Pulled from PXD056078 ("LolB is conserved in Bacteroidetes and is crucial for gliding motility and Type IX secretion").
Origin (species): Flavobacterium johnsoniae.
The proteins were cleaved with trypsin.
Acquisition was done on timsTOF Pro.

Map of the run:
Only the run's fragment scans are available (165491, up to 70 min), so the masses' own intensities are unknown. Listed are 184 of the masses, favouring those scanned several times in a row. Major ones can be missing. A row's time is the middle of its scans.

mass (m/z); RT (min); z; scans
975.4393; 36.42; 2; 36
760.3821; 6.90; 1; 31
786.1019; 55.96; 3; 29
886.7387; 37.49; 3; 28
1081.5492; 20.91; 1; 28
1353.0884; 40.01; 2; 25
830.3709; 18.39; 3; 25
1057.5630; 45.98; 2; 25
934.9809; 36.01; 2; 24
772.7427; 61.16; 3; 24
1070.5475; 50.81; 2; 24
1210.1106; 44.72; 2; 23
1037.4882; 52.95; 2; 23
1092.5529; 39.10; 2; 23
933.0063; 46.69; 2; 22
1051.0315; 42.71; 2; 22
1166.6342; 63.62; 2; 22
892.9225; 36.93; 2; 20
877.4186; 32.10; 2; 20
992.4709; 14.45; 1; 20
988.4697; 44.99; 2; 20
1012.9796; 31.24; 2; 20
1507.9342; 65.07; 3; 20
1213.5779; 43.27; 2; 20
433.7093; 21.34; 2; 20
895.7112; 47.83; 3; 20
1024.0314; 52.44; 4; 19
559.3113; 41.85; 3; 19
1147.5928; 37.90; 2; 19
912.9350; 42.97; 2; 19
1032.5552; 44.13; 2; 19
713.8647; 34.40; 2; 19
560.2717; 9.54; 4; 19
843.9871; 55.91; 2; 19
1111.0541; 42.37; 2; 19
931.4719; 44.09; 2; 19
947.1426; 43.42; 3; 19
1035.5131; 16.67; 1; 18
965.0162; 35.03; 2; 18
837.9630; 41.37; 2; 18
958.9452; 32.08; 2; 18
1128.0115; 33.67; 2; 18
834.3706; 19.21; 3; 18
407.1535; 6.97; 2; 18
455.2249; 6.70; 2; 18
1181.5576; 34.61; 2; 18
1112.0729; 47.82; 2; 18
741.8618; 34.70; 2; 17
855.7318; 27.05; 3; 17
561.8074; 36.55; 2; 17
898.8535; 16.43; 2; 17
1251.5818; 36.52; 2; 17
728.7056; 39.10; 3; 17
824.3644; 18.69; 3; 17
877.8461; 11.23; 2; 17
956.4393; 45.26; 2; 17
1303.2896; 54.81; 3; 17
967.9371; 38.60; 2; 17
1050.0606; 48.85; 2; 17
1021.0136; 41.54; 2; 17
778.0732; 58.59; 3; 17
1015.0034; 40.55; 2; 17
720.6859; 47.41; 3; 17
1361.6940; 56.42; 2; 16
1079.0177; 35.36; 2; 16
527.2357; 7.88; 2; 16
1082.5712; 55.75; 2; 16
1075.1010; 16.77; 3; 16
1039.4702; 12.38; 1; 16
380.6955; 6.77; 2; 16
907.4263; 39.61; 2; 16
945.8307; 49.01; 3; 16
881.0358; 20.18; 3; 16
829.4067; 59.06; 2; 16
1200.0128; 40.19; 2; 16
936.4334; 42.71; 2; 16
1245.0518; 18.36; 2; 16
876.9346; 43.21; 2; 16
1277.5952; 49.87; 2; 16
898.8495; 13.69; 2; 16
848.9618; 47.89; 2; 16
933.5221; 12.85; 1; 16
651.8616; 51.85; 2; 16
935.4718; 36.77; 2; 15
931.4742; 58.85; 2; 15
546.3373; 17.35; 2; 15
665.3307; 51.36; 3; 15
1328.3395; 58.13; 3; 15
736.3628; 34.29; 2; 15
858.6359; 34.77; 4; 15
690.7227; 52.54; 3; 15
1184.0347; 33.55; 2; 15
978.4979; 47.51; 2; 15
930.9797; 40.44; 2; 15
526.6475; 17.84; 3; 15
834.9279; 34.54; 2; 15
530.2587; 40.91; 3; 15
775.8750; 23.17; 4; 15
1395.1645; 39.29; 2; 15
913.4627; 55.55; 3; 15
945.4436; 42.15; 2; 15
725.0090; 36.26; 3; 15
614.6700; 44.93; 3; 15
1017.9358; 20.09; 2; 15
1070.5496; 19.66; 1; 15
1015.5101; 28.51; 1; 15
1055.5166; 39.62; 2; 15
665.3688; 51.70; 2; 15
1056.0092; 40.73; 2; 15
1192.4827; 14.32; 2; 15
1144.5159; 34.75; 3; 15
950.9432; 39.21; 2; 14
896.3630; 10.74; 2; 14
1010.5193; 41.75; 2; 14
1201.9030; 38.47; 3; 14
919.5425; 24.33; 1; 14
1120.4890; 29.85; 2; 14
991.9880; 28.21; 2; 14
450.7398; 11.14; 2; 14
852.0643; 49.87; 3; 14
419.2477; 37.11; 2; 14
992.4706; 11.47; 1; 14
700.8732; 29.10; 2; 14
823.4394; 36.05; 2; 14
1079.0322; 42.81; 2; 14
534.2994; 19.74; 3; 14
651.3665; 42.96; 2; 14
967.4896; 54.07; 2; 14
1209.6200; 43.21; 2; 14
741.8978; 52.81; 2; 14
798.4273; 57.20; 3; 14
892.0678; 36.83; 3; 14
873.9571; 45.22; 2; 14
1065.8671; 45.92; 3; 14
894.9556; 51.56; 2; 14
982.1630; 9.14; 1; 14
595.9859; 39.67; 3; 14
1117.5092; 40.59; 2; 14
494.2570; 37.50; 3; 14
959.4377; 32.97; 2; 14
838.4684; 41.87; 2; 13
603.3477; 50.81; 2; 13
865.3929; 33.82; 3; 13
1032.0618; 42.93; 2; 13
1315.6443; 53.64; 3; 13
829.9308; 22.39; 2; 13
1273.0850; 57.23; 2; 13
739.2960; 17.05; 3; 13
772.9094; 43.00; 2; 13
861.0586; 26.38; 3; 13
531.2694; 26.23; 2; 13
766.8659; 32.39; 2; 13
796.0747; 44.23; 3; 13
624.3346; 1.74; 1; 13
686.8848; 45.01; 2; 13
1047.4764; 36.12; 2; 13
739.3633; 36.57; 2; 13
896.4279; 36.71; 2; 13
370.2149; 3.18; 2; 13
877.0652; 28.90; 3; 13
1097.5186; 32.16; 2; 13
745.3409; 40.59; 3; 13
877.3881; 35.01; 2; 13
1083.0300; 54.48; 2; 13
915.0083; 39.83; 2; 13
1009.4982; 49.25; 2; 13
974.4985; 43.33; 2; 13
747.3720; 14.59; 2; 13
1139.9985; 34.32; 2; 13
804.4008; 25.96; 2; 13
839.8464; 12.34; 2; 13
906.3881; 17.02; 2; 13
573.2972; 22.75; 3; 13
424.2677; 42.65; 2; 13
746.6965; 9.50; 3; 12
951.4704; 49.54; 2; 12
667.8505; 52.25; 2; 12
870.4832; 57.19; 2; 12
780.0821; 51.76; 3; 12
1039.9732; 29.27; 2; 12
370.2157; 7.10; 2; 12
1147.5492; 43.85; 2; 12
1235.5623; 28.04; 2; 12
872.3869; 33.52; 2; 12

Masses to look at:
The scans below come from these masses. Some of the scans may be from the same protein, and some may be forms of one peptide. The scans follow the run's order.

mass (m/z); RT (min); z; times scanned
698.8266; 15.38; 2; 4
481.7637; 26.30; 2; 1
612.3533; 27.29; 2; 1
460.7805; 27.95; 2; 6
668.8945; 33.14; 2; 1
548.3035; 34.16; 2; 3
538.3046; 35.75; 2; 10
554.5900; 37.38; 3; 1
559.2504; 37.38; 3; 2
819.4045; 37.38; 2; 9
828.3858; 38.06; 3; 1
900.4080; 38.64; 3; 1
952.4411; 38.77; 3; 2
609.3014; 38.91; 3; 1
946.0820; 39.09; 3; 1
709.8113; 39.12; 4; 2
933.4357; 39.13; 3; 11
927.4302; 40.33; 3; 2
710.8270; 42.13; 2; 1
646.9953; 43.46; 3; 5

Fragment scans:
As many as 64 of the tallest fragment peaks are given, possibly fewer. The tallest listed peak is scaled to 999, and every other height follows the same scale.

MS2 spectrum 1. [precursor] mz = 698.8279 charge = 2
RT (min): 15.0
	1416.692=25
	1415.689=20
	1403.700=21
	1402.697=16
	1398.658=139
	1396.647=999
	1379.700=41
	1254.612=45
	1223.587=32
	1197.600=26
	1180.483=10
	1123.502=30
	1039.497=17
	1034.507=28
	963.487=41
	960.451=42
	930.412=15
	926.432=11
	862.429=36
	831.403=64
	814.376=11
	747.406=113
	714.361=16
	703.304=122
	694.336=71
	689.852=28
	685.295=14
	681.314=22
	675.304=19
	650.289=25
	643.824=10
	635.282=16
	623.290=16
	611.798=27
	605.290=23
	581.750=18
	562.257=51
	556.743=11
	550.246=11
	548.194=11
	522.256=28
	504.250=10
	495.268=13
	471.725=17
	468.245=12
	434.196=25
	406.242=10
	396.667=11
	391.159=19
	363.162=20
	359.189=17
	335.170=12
Leading candidate: SSVYEHPEYSAK
Certainty: very strong, 99%
From: TonB-dependent receptor, plug (Fjoh_1490, A5FJU2)
Peak assignments: parent+ (1396.647), b6+ (703.304), y6+ (694.336), y7+ (831.403), y9++ (562.257), y8+ (960.451), y9+ (1123.502), y10++ (611.798), y8-H2O++ (471.725), b6-H2O+ (685.295), y4+ (468.245), y7-NH3+ (814.376)

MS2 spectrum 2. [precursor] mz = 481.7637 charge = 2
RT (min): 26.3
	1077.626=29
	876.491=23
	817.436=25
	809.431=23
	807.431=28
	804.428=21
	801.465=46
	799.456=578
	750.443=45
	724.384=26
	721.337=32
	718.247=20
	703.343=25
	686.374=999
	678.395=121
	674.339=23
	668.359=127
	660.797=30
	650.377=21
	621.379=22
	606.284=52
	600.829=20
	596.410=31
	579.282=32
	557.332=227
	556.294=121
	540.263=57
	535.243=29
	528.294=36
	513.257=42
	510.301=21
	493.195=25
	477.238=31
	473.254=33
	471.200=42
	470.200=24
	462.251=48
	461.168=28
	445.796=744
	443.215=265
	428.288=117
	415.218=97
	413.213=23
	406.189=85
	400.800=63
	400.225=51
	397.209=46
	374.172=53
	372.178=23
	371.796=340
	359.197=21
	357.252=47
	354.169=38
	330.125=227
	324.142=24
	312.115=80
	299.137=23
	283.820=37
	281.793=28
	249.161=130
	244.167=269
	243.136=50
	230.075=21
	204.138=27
Leading candidate: YLEEAIPK
Certainty: very strong, 99%
From: TonB-dependent receptor, plug (Fjoh_1490, A5FJU2)
Peak assignments: y6+ (686.374), y7+ (799.456), y2+ (244.167), int. LEEA (443.215), y5+ (557.332), a2+ (249.161), y6-H2O+ (668.359), y4+ (428.288), b5+ (606.284), int. LE (243.136), y3+ (357.252), int. LEE-H2O (354.169), parent-NH3++ (473.254), b4+ (535.243), int. LEE (372.178)

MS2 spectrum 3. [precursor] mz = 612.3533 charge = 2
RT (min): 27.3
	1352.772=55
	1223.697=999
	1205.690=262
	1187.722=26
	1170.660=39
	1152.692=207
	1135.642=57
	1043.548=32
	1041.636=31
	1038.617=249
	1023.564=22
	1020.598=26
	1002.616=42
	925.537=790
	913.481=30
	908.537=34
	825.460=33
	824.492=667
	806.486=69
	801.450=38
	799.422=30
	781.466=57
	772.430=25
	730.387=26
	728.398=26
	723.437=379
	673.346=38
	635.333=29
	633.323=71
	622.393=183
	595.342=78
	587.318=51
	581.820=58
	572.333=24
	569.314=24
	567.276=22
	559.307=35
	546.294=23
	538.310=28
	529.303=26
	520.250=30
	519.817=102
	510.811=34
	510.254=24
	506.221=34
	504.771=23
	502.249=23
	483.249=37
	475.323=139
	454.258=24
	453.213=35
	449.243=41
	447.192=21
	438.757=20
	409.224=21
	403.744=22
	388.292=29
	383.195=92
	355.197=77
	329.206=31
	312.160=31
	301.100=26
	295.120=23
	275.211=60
Leading candidate: ANLTTTFSIKK
Certainty: very strong, 99%
From: TonB-dependent receptor, plug (Fjoh_1490, A5FJU2)
Peak assignments: parent+ (1223.697), y8+ (925.537), y7+ (824.492), y6+ (723.437), y9+ (1038.617), y5+ (622.393), y4+ (475.323), y9++ (519.817), b4-NH3+ (383.195), y7-H2O+ (806.486), y2+ (275.211), y10-NH3+ (1135.642), int. TFSI (449.243), b5-H2O+ (483.249), y9-H2O++ (510.811), y3+ (388.292), y9-H2O+ (1020.598), y8-H2O++ (454.258), y7-H2O++ (403.744)

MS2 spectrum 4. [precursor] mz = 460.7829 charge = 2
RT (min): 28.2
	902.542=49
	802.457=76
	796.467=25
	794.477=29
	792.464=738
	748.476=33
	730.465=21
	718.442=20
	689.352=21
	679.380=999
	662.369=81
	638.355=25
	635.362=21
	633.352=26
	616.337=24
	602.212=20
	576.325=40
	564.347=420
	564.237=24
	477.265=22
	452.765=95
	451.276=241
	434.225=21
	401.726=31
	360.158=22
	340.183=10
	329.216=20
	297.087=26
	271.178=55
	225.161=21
Leading candidate: KLDIYLR
Certainty: very strong, 98%
From: TonB-dependent receptor, plug (Fjoh_1490, A5FJU2)
Peak assignments: y5+ (679.380), y6+ (792.464), y4+ (564.347), y2-NH3+ (271.178), b5+ (633.352), b5-NH3+ (616.337), b2-NH3+ (225.161), a3+ (329.216), b3-NH3+ (340.183)

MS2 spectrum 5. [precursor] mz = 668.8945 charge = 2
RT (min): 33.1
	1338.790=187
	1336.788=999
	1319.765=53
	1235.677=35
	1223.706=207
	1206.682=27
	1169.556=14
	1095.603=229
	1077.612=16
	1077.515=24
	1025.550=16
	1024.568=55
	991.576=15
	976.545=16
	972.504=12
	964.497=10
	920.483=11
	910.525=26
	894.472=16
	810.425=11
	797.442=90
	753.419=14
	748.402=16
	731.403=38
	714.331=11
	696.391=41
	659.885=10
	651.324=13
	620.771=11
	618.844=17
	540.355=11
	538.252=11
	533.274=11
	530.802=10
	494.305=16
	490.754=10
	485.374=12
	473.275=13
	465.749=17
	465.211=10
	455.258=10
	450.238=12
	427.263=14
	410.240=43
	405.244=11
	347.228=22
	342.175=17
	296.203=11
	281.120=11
Leading candidate: LKANLTTTFSIK
Certainty: very strong, 99%
From: TonB-dependent receptor, plug (Fjoh_1490, A5FJU2)
Peak assignments: parent+ (1336.788), y10+ (1095.603), y11+ (1223.706), y7+ (797.442), y9+ (1024.568), b4-NH3+ (410.240), y6+ (696.391), y11-NH3+ (1206.682), y8+ (910.525), y3+ (347.228), b10+ (1077.612), y4+ (494.305), b4+ (427.263), b5+ (540.355), parent-H2O++ (659.885)

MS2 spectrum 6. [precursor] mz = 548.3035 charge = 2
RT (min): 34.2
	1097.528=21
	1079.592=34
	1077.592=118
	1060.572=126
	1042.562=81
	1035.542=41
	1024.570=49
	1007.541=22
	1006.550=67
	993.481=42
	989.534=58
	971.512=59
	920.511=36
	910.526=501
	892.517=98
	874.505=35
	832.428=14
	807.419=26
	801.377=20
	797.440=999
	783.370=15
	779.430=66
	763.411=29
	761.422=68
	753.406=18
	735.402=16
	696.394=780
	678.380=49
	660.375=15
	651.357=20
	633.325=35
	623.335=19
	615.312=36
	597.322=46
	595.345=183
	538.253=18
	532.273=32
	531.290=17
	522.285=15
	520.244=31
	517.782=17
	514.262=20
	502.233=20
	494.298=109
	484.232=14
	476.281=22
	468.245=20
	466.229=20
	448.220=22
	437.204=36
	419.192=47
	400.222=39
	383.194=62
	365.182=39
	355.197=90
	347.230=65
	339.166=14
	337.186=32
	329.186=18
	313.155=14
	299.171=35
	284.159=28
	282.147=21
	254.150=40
Against scan 3, this peptide measures about 128.10 Da lighter. Moved by the same mass: scan 3's y4+ to 347.230 (y3+ here), y5+ to 494.298 (y4+ here), y6+ to 595.345 (y5+ here), y7+ to 696.394 (y6+ here), y8+ to 797.440 (y7+ here).
Leading candidate: ANLTTTFSIK
Certainty: very strong, 99%
From: TonB-dependent receptor, plug (Fjoh_1490, A5FJU2)
Peak assignments: y7+ (797.440), y6+ (696.394), y8+ (910.526), y5+ (595.345), y4+ (494.298), y8-H2O+ (892.517), y9-H2O+ (1006.550), y7-H2O+ (779.430), y3+ (347.230), b4-NH3+ (383.194), y9+ (1024.570), y6-H2O+ (678.380), b4+ (400.222), int. TTFS (437.204), b3+ (299.171), y9-NH3+ (1007.541), b3-NH3+ (282.147)

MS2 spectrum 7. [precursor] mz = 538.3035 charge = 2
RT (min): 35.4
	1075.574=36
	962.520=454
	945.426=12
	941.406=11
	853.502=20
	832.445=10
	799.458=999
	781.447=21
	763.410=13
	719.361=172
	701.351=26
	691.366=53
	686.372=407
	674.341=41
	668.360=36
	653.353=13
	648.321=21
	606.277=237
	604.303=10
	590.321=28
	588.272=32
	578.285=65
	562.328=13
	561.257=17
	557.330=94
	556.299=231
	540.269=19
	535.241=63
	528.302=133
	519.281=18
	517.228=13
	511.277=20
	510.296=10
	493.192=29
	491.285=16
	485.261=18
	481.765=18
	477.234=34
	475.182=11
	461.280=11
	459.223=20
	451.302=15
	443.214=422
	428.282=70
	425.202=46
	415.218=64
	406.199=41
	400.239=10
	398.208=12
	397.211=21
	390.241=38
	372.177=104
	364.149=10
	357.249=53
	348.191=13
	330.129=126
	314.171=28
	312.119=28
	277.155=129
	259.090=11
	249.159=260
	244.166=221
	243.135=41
Relative to scan 2, the neutral mass is about 113.08 Da heavier. Recurring here: scan 2's y2+, y3+, y5+, y6+ and y7+. Shifted by that mass: that scan's b4+ to 648.321 (b5+ here), b5+ to 719.361 (b6+ here).
Leading candidate: IYLEEAIPK
Certainty: very strong, 99%
From: TonB-dependent receptor, plug (Fjoh_1490, A5FJU2)
Peak assignments: y7+ (799.458), y8+ (962.520), int. LEEA (443.214), y6+ (686.372), a2+ (249.159), y2+ (244.166), b6+ (719.361), b2+ (277.155), int. EEA (330.129), int. LEE (372.177), y5+ (557.330), int. YLEE (535.241), y3+ (357.249), a6+ (691.366), int. LE (243.135), int. YLE (406.199), b3+ (390.241), y6-H2O+ (668.360), int. EEA-H2O (312.119), int. EAI (314.171), b6-H2O+ (701.351), b5+ (648.321), y7-H2O+ (781.447), b4+ (519.281), y8++ (481.765), a4+ (491.285), b7+ (832.445)

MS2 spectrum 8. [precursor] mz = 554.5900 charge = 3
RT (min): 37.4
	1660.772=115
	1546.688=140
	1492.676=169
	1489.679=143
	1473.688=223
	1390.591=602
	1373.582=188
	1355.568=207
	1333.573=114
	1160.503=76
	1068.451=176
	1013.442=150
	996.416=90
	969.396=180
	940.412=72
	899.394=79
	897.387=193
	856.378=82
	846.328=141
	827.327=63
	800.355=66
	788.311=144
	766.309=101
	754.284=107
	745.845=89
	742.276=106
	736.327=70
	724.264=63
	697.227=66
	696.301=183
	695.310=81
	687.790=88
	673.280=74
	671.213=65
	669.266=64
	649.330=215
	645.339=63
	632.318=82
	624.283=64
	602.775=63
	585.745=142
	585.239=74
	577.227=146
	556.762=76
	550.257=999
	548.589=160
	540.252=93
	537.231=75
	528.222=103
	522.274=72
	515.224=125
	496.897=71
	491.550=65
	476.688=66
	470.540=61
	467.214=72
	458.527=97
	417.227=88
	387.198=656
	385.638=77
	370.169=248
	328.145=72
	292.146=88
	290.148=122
Leading candidate: ATVGFNNIGDVYPDR plus an aluminium ion in place of three protons (+23.958 Da), site not determined
Certainty: strong, 90%
From: TonB-dependent receptor, plug (Fjoh_1490, A5FJU2)
Peak assignments: y4+ (550.257), y3+ (387.198), y12+ (1390.591), y3-NH3+ (370.169), y5+ (649.330), b13-NH3+ (1355.568), y12-NH3+ (1373.582), parent-H2O+++ (548.589), b10+ (1013.442), y6+ (788.311), y13+ (1489.679), y2+ (290.148), y11+ (1333.573), y9-NH3++ (528.222), b10-NH3+ (996.416), y10-NH3++ (585.239), y8-H2O+ (940.412), y13-H2O++ (736.327), y7-H2O+ (827.327)

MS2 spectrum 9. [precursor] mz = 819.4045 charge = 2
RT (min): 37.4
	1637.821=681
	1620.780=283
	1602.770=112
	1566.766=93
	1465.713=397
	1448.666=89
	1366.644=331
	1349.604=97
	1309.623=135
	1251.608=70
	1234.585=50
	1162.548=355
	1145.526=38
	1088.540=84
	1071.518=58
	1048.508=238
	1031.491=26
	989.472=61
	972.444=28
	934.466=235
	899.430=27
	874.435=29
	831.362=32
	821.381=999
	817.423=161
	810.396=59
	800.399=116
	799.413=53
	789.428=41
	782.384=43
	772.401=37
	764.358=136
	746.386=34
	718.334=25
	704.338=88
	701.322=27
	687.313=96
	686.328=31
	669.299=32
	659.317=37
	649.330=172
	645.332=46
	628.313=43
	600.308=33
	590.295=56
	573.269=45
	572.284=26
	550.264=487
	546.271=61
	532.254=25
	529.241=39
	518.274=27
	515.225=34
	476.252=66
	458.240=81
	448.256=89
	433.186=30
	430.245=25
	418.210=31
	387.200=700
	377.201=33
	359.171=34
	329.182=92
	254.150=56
Against scan 8, the neutral mass is about 23.95 Da lighter. Recurring here: that scan's y3+, y4+ and y5+. Shifted by that mass: that scan's b10+ to 989.472, y6+ to 764.358, y11+ to 1309.623, y12+ to 1366.644, y13+ to 1465.713.
Leading candidate: ATVGFNNIGDVYPDR
Certainty: very strong, 99%
From: TonB-dependent receptor, plug (Fjoh_1490, A5FJU2)
Peak assignments: y7+ (821.381), y3+ (387.200), y4+ (550.264), y13+ (1465.713), y10+ (1162.548), y12+ (1366.644), y9+ (1048.508), y8+ (934.466), y5+ (649.330), b8+ (817.423), y6+ (764.358), y11+ (1309.623), b8-NH3+ (800.399), b7-NH3+ (687.313), y14+ (1566.766), b4+ (329.182), a5+ (448.256), b7+ (704.338), b11+ (1088.540), b5-H2O+ (458.240), b12+ (1251.608), b5+ (476.252), b10+ (989.472), parent-H2O++ (810.396), b11-NH3+ (1071.518), b6+ (590.295), b3-H2O+ (254.150), b8-H2O+ (799.413), b12-NH3+ (1234.585), b6-NH3+ (573.269), a8+ (789.428), y10-NH3+ (1145.526), int. VGFN (418.210), b7-H2O+ (686.328), int. GFNN (433.186), b10-NH3+ (972.444), b6-H2O+ (572.284), y9-NH3+ (1031.491), y4-H2O+ (532.254)

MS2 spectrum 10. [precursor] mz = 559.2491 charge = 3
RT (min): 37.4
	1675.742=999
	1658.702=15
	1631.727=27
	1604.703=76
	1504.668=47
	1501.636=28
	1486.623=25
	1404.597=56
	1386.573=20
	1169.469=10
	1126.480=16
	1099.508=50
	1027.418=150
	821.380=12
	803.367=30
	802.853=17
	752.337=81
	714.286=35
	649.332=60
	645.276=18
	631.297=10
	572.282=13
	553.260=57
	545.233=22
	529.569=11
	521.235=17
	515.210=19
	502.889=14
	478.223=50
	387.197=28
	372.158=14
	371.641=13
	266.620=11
Compared with scan 9, this peptide measures about 37.93 Da heavier. The peaks in common include that scan's y3+ and y5+. Shifted by that mass: that scan's b10+ to 1027.418, b11+ to 1126.480, y12+ to 1404.597, y14+ to 1604.703.
Leading candidate: ATVGFNNIGDVYPDR with a calcium ion in place of two protons (+37.947 Da) (unlocalised)
Certainty: strong, 90%
From: TonB-dependent receptor, plug (Fjoh_1490, A5FJU2)
Peak assignments: parent+ (1675.742), b10+ (1027.418), y13++ (752.337), y14+ (1604.703), y5+ (649.332), y12+ (1404.597), b14+ (1501.636), y3+ (387.197), y13-NH3+ (1486.623), b13+ (1386.573), y14++ (802.853), b11+ (1126.480), b6-H2O+ (572.282)

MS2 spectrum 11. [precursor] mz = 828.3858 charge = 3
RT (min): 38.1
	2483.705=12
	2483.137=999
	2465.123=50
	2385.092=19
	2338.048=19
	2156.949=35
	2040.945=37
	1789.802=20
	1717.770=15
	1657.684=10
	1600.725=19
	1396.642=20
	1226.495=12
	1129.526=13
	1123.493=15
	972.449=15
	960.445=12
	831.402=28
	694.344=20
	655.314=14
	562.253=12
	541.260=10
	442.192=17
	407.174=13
Relative to scan 1, the neutral mass is about 1086.49 Da heavier. Shared peaks include scan 1's y6+, y7+, y8+, y9+ and y9++. Shifted by that mass: scan 1's b6+ to 1789.802 (b17+ here).
Leading candidate: PGATDVNLDGFSSVYEHPEYSAK
Certainty: very strong, 99%
From: TonB-dependent receptor, plug (Fjoh_1490, A5FJU2)
Peak assignments: parent+ (2483.137), y19+ (2156.949), y7+ (831.402), b17+ (1789.802), y6+ (694.344), y12+ (1396.642), y14+ (1600.725), b5+ (442.192), y9+ (1123.493), b7+ (655.314), y20++ (1129.526), y9++ (562.253), y8+ (960.445), b6+ (541.260)

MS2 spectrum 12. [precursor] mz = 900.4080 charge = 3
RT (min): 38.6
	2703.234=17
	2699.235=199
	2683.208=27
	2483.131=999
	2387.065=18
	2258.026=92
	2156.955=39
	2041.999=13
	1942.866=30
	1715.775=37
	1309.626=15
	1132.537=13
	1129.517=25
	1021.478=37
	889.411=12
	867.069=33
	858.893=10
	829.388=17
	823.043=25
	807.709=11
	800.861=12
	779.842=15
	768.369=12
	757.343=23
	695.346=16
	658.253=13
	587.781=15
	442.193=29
Against scan 11, this peptide measures about 216.07 Da heavier. Recurring here: that scan's y19+ and y20++. Shifted by that mass: that scan's b6+ to 757.343 (b8+ here).
Leading candidate: TDPGATDVNLDGFSSVYEHPEYSAK
Certainty: strong, 90%
From: TonB-dependent receptor, plug (Fjoh_1490, A5FJU2)
Peak assignments: y23+ (2483.131), y20+ (2258.026), y19+ (2156.955), y15+ (1715.775), y18++ (1021.478), y17+ (1942.866), b5+ (442.193), y20++ (1129.517), b8+ (757.343), y11+ (1309.626), y14++ (800.861)

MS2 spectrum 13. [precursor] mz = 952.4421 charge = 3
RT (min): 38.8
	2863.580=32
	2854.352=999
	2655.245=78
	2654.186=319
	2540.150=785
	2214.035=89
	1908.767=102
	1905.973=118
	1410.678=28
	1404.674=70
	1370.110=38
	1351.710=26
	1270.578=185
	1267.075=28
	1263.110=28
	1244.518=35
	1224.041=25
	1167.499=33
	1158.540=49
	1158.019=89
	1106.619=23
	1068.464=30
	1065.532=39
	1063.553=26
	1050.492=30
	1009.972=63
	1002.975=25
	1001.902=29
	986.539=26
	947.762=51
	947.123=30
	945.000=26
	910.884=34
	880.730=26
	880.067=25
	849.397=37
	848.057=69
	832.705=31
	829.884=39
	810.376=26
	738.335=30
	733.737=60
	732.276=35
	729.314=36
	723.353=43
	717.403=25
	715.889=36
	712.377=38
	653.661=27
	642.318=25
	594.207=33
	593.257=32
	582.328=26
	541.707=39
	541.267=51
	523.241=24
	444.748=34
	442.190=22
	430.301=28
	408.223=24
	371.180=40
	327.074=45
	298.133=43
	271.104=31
Leading candidate: unknown

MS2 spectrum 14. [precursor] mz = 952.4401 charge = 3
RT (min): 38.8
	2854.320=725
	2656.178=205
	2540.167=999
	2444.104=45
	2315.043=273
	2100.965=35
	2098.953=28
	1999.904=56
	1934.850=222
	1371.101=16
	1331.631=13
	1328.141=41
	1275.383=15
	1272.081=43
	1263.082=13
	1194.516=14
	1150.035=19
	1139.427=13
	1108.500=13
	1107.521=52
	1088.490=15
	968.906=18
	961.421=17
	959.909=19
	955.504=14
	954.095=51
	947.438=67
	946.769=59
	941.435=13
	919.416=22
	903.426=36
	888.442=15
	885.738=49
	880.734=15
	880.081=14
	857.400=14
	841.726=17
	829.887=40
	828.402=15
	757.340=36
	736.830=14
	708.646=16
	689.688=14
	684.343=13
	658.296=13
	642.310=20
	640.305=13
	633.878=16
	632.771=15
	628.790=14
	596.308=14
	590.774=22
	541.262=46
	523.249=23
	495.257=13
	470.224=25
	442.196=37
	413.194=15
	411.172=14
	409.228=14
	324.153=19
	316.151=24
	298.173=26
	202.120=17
Leading candidate: VTDPGATDVNLDGFSSVYEH(+57.02)PEYSAK
Certainty: very weak, 30%
From: TonB-dependent receptor, plug (Fjoh_1490, A5FJU2), if the peptide is right
Peak assignments: y23+ (2540.167), y20+ (2315.043), parent-NH3+++ (946.769), y17+ (1999.904), y19++ (1107.521), y24+++ (885.738), b6+ (541.262), int. PGATD (442.196), b8+ (757.340), y18+ (2098.953), b5+ (470.224), b3+ (316.151), b6-H2O+ (523.249), y9++ (590.774), y25+++ (919.416), b7+ (642.310), b22++ (1194.516), y10++ (640.305)

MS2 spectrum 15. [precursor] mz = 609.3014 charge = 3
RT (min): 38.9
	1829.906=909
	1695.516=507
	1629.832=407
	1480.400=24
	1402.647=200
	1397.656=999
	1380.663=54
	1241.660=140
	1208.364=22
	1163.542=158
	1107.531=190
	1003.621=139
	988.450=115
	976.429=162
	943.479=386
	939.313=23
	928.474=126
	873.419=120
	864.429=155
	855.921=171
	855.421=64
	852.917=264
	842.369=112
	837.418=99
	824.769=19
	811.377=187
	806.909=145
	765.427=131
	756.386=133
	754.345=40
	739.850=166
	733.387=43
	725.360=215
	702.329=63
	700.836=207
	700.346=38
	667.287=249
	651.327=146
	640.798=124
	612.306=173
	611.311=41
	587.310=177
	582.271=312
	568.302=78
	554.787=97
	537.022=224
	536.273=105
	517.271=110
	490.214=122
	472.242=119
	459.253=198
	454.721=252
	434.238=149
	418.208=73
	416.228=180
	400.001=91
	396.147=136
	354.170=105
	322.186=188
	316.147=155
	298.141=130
Leading candidate: VTDLSFGYQINEHFR
Certainty: very strong, 99%
From: TonB-dependent receptor, plug (Fjoh_1490, A5FJU2)
Peak assignments: y11+ (1397.656), y7+ (943.479), y3+ (459.253), b10-NH3+ (1107.531), y2+ (322.186), y9+ (1163.542), b3+ (316.147), b3-H2O+ (298.141), y7++ (472.242), y5+ (702.329)

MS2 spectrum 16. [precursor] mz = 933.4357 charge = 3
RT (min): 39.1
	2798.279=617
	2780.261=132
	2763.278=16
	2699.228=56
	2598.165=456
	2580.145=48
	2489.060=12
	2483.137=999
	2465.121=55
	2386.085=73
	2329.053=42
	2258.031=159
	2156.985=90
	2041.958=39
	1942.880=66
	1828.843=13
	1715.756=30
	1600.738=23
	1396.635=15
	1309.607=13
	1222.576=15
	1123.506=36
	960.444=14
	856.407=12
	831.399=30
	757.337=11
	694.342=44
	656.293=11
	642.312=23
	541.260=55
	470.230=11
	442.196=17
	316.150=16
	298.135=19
Against scan 12, this peptide measures about 99.08 Da heavier. Shared peaks include that scan's y11+, y15+, y17+, y19+, y20+ and y23+. Moved by the same mass: that scan's b8+ to 856.407 (b9+ here).
Leading candidate: VTDPGATDVNLDGFSSVYEHPEYSAK
Certainty: very strong, 99%
From: TonB-dependent receptor, plug (Fjoh_1490, A5FJU2)
Peak assignments: y23+ (2483.137), parent+ (2798.279), y24+ (2598.165), y20+ (2258.031), y19+ (2156.985), y22+ (2386.085), y17+ (1942.880), y25+ (2699.228), b6+ (541.260), y23-H2O+ (2465.121), y24-H2O+ (2580.145), y6+ (694.342), y21+ (2329.053), y18+ (2041.958), y9+ (1123.506), y15+ (1715.756), y7+ (831.399), y14+ (1600.738), b7+ (642.312), int. PGATD (442.196), b3+ (316.150), y12+ (1396.635), y10+ (1222.576), y8+ (960.444), y11+ (1309.607), y16+ (1828.843), b9+ (856.407), b5+ (470.230), b8+ (757.337)

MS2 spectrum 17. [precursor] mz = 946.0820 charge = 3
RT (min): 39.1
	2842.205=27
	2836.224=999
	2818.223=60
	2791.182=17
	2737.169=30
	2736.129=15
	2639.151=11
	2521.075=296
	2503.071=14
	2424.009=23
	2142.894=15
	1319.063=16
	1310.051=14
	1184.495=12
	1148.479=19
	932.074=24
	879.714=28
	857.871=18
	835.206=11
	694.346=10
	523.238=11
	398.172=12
Leading candidate: VTDPGATDVNLDGFSSVYEHPEYSAK with a calcium ion in place of two protons (+37.947 Da) (unlocalised)
Certainty: weak, 40%
From: TonB-dependent receptor, plug (Fjoh_1490, A5FJU2), if the peptide is right
Peak assignments: parent+ (2836.224), y23+ (2521.075), y25+ (2737.169), y22+ (2424.009), y20++ (1148.479), b20+ (2142.894), y23-H2O+ (2503.071), b24++ (1310.051), y6+ (694.346)

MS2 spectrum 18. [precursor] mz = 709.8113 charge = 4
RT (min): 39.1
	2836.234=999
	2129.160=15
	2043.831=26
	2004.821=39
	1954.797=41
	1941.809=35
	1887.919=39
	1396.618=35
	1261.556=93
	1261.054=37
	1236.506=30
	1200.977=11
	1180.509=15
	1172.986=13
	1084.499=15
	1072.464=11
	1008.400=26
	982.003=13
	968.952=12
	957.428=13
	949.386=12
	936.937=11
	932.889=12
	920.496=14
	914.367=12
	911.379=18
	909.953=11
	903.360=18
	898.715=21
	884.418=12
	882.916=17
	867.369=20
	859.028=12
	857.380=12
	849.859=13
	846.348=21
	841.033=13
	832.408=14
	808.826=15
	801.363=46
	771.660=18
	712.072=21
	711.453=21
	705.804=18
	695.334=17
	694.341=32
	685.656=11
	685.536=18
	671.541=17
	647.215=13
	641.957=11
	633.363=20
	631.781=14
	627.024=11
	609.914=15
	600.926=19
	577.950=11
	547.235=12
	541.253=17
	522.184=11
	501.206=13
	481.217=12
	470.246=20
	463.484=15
Leading candidate: VTDPGATDVNLDGFSSVYEHPEYSAK with a calcium ion in place of two protons (+37.947 Da); the site is not settled
Certainty: weak, 40%
From: TonB-dependent receptor, plug (Fjoh_1490, A5FJU2), if the peptide is right
Peak assignments: parent+ (2836.234), y23++ isotope (1261.556), y23++ (1261.054), y12+ (1396.618), y6+ (694.341), b12+ (1236.506), b10+ (1008.400), b6+ (541.253), y15-NH3++ (849.859), y23+++ (841.033)

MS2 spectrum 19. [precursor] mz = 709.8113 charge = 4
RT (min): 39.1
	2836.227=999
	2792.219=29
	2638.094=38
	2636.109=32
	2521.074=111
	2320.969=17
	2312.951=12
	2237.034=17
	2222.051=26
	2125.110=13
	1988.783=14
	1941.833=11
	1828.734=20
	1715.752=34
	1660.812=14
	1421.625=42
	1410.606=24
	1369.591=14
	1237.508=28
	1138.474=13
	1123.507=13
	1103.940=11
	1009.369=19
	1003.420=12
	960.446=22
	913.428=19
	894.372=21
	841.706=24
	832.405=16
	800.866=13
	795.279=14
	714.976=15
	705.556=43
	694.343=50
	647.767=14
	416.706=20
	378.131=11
Leading candidate: VTDPGATDVNLDGFSSVYEHPEYSAK and a calcium ion in place of two protons (+37.947 Da), position not fixed by the fragments
Certainty: weak, 40%
From: TonB-dependent receptor, plug (Fjoh_1490, A5FJU2), if the peptide is right
Peak assignments: parent+ (2836.227), y23+ (2521.074), y6+ (694.343), parent-NH3++++ (705.556), y15+ (1715.752), y24+ (2636.109), y8+ (960.446), b8+ (795.279), b19-NH3+ (1988.783), y9+ (1123.507), y14++ (800.866)

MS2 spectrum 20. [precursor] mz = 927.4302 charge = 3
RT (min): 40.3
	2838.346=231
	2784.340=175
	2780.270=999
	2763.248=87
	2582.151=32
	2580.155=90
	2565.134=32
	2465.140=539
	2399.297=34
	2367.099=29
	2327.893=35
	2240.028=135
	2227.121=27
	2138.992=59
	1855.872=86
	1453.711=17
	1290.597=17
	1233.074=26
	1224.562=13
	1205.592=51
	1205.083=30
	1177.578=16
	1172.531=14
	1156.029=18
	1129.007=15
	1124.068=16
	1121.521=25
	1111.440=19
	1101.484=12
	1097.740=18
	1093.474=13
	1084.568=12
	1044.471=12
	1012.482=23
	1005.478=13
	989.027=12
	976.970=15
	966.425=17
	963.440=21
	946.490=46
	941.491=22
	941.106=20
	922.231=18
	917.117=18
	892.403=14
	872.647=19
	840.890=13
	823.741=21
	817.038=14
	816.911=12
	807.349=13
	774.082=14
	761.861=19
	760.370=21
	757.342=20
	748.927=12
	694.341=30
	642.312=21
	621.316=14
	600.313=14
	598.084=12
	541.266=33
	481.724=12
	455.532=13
Leading candidate: VTDPGATDVNLDGFSS(-18.01)VYEHPEYSAK
Certainty: very weak, 10%
Alternative assignments: VTDPGATDVNLDGFS(-18.01)SVYEHPEYSAK [very weak, 10%]; VTDPGATDVNLD(-18.01)GFSSVYEHPEYSAK [very weak, 10%]; VTDPGATDVNLDGFSSVYE(-18.01)HPEYSAK [very weak, 5%]
Same sequence; the site is what is uncertain.
From: TonB-dependent receptor, plug (Fjoh_1490, A5FJU2), if the peptide is right
Peak assignments, assuming the first: parent+ (2780.270), y23+ (2465.140), y20+ (2240.028), y24+ (2580.155), y19+ (2138.992), b6+ (541.266), y6+ (694.341), y23++ (1233.074), y18++ (1012.482), b7+ (642.312), b8+ (757.342), y21++ (1156.029), y24++ (1290.597), y23-NH3++ (1224.562)

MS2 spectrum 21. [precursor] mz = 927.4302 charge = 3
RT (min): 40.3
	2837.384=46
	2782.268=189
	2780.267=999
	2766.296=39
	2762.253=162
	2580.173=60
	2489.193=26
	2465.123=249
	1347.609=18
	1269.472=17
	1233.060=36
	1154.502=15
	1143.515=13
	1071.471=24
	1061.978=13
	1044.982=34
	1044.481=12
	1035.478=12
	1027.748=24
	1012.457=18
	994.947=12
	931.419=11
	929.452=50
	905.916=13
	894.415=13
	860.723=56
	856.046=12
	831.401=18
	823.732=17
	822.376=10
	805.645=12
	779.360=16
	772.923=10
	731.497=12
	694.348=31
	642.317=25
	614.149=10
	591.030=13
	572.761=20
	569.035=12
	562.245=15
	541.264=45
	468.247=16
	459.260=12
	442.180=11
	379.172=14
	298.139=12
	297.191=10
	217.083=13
Leading candidate: VTDPGATDVNLDGFS(-18.01)SVYEHPEYSAK
Certainty: very weak, 10%
Alternative assignments: VTDPGATDVNLDGFSS(-18.01)VYEHPEYSAK [very weak, 10%]; VTDPGATDVNLD(-18.01)GFSSVYEHPEYSAK [very weak, 10%]; VTDPGATDVNLDGFSSVYE(-18.01)HPEYSAK [very weak, 5%]
Same sequence; the site is what is uncertain.
From: TonB-dependent receptor, plug (Fjoh_1490, A5FJU2), if the peptide is right
Peak assignments, assuming the first: parent+ (2780.267), y23+ (2465.123), y24+ (2580.173), y24+++ (860.723), b6+ (541.264), y23++ (1233.060), y6+ (694.348), b7+ (642.317), y18++ (1012.457), y7+ (831.401), y4+ (468.247), y16++ (905.916), b3-H2O+ (298.139), b20-NH3++ (1035.478)

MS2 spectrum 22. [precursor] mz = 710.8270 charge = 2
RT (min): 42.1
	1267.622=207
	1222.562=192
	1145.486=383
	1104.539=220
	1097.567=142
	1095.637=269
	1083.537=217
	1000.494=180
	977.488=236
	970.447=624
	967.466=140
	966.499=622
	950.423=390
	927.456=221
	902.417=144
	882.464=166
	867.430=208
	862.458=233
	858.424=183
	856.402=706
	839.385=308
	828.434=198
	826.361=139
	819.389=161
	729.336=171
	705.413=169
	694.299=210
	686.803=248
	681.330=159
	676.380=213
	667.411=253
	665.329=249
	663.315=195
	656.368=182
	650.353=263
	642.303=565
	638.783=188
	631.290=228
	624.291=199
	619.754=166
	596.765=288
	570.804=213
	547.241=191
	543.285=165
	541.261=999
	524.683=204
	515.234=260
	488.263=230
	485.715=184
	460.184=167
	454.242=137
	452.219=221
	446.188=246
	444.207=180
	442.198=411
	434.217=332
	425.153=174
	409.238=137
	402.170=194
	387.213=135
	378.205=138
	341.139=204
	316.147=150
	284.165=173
Relative to scan 16, the neutral mass is about 1377.65 Da lighter. Recurring here: scan 16's b3+, b6+, b7+ and b9+.
Leading candidate: VTDPGATDVNLDGF
Certainty: weak, 50%
From: TonB-dependent receptor, plug (Fjoh_1490, A5FJU2), if the peptide is right
Peak assignments: b6+ (541.261), b9+ (856.402), b10+ (970.447), b7+ (642.303), b5-H2O+ (452.219), b11+ (1083.537), b7-H2O+ (624.291), y5-H2O+ (547.241), b3+ (316.147)

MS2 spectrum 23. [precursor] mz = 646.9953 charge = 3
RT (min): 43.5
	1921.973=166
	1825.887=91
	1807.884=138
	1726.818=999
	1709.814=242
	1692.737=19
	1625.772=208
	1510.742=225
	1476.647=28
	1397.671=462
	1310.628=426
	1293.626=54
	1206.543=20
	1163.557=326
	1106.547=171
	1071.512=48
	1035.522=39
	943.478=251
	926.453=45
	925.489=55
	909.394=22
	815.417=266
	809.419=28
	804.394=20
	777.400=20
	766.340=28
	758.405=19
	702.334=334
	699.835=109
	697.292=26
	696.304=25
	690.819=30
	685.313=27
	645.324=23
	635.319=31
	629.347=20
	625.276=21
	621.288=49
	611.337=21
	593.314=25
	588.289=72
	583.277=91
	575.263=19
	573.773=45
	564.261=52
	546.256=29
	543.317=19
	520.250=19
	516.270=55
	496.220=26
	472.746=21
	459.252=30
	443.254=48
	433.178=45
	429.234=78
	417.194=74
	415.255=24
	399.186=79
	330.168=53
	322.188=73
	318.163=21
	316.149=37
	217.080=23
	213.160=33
Against scan 15, this peptide measures about 113.08 Da heavier. Recurring here: scan 15's y2+, y3+, y5+, y7+, y9+ and y11+. Moved by the same mass: scan 15's b3+ to 429.234 (b4+ here).
Leading candidate: LVTDLSFGYQINEHFR
Certainty: very strong, 99%
From: TonB-dependent receptor, plug (Fjoh_1490, A5FJU2)
Peak assignments: y14+ (1726.818), y11+ (1397.671), y10+ (1310.628), y5+ (702.334), y9+ (1163.557), y6+ (815.417), y7+ (943.478), y12+ (1510.742), y13+ (1625.772), y8+ (1106.547), y15-H2O+ (1807.884), y15+ (1825.887), b4+ (429.234), y2+ (322.188), y4+ (588.289), int. TDL (330.168), y9-NH3++ (573.773), y7-NH3+ (926.453), int. VTD (316.149), b2+ (213.160), y3+ (459.252), y11-NH3++ (690.819), y5-NH3+ (685.313), int. FGYQ (496.220), int. TD (217.080), b6-H2O+ (611.337), b6+ (629.347), b7-H2O+ (758.405)

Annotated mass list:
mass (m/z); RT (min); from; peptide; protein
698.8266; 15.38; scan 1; SSVYEHPEYSAK; TonB-dependent receptor, plug (A5FJU2)
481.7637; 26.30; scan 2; YLEEAIPK; TonB-dependent receptor, plug (A5FJU2)
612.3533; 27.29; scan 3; ANLTTTFSIKK; TonB-dependent receptor, plug (A5FJU2)
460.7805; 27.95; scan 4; KLDIYLR; TonB-dependent receptor, plug (A5FJU2)
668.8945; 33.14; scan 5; LKANLTTTFSIK; TonB-dependent receptor, plug (A5FJU2)
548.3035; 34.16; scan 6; ANLTTTFSIK; TonB-dependent receptor, plug (A5FJU2)
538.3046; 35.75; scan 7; IYLEEAIPK; TonB-dependent receptor, plug (A5FJU2)
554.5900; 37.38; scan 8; ATVGFNNIGDVYPDR with an aluminium ion in place of three protons (+23.958 Da) (unlocalised); TonB-dependent receptor, plug (A5FJU2)
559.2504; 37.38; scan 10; ATVGFNNIGDVYPDR with a calcium ion in place of two protons (+37.947 Da); the site is not settled; TonB-dependent receptor, plug (A5FJU2)
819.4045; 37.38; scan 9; ATVGFNNIGDVYPDR; TonB-dependent receptor, plug (A5FJU2)
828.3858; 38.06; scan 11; PGATDVNLDGFSSVYEHPEYSAK; TonB-dependent receptor, plug (A5FJU2)
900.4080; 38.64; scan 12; TDPGATDVNLDGFSSVYEHPEYSAK; TonB-dependent receptor, plug (A5FJU2)
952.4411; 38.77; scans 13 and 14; VTDPGATDVNLDGFSSVYEH(+57.02)PEYSAK (only a guess); TonB-dependent receptor, plug (A5FJU2), if the peptide is right
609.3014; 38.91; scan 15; VTDLSFGYQINEHFR; TonB-dependent receptor, plug (A5FJU2)
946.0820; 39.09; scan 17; VTDPGATDVNLDGFSSVYEHPEYSAK with a calcium ion in place of two protons (+37.947 Da); the site is not settled (only a guess); TonB-dependent receptor, plug (A5FJU2), if the peptide is right
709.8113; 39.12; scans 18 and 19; VTDPGATDVNLDGFSSVYEHPEYSAK, carrying a calcium ion in place of two protons (+37.947 Da) at an undetermined site (only a guess); TonB-dependent receptor, plug (A5FJU2), if the peptide is right
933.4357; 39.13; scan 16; VTDPGATDVNLDGFSSVYEHPEYSAK; TonB-dependent receptor, plug (A5FJU2)
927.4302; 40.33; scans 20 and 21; VTDPGATDVNLDGFS(-18.01)SVYEHPEYSAK (only a guess); TonB-dependent receptor, plug (A5FJU2), if the peptide is right
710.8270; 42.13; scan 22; VTDPGATDVNLDGF (uncertain); TonB-dependent receptor, plug (A5FJU2), if the peptide is right
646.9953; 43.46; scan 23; LVTDLSFGYQINEHFR; TonB-dependent receptor, plug (A5FJU2)

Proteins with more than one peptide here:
- Scans 1, 2, 3, 4, 5, 6, 7, 8, 9, 10, 11, 12, 15, 16 and 23: 13 peptides of TonB-dependent receptor, plug (Fjoh_1490, A5FJU2). These scans cover residues 805-832 and 839-895 of its 948 residues. Scans 14, 17, 18, 19, 20, 21 and 22 may belong here too.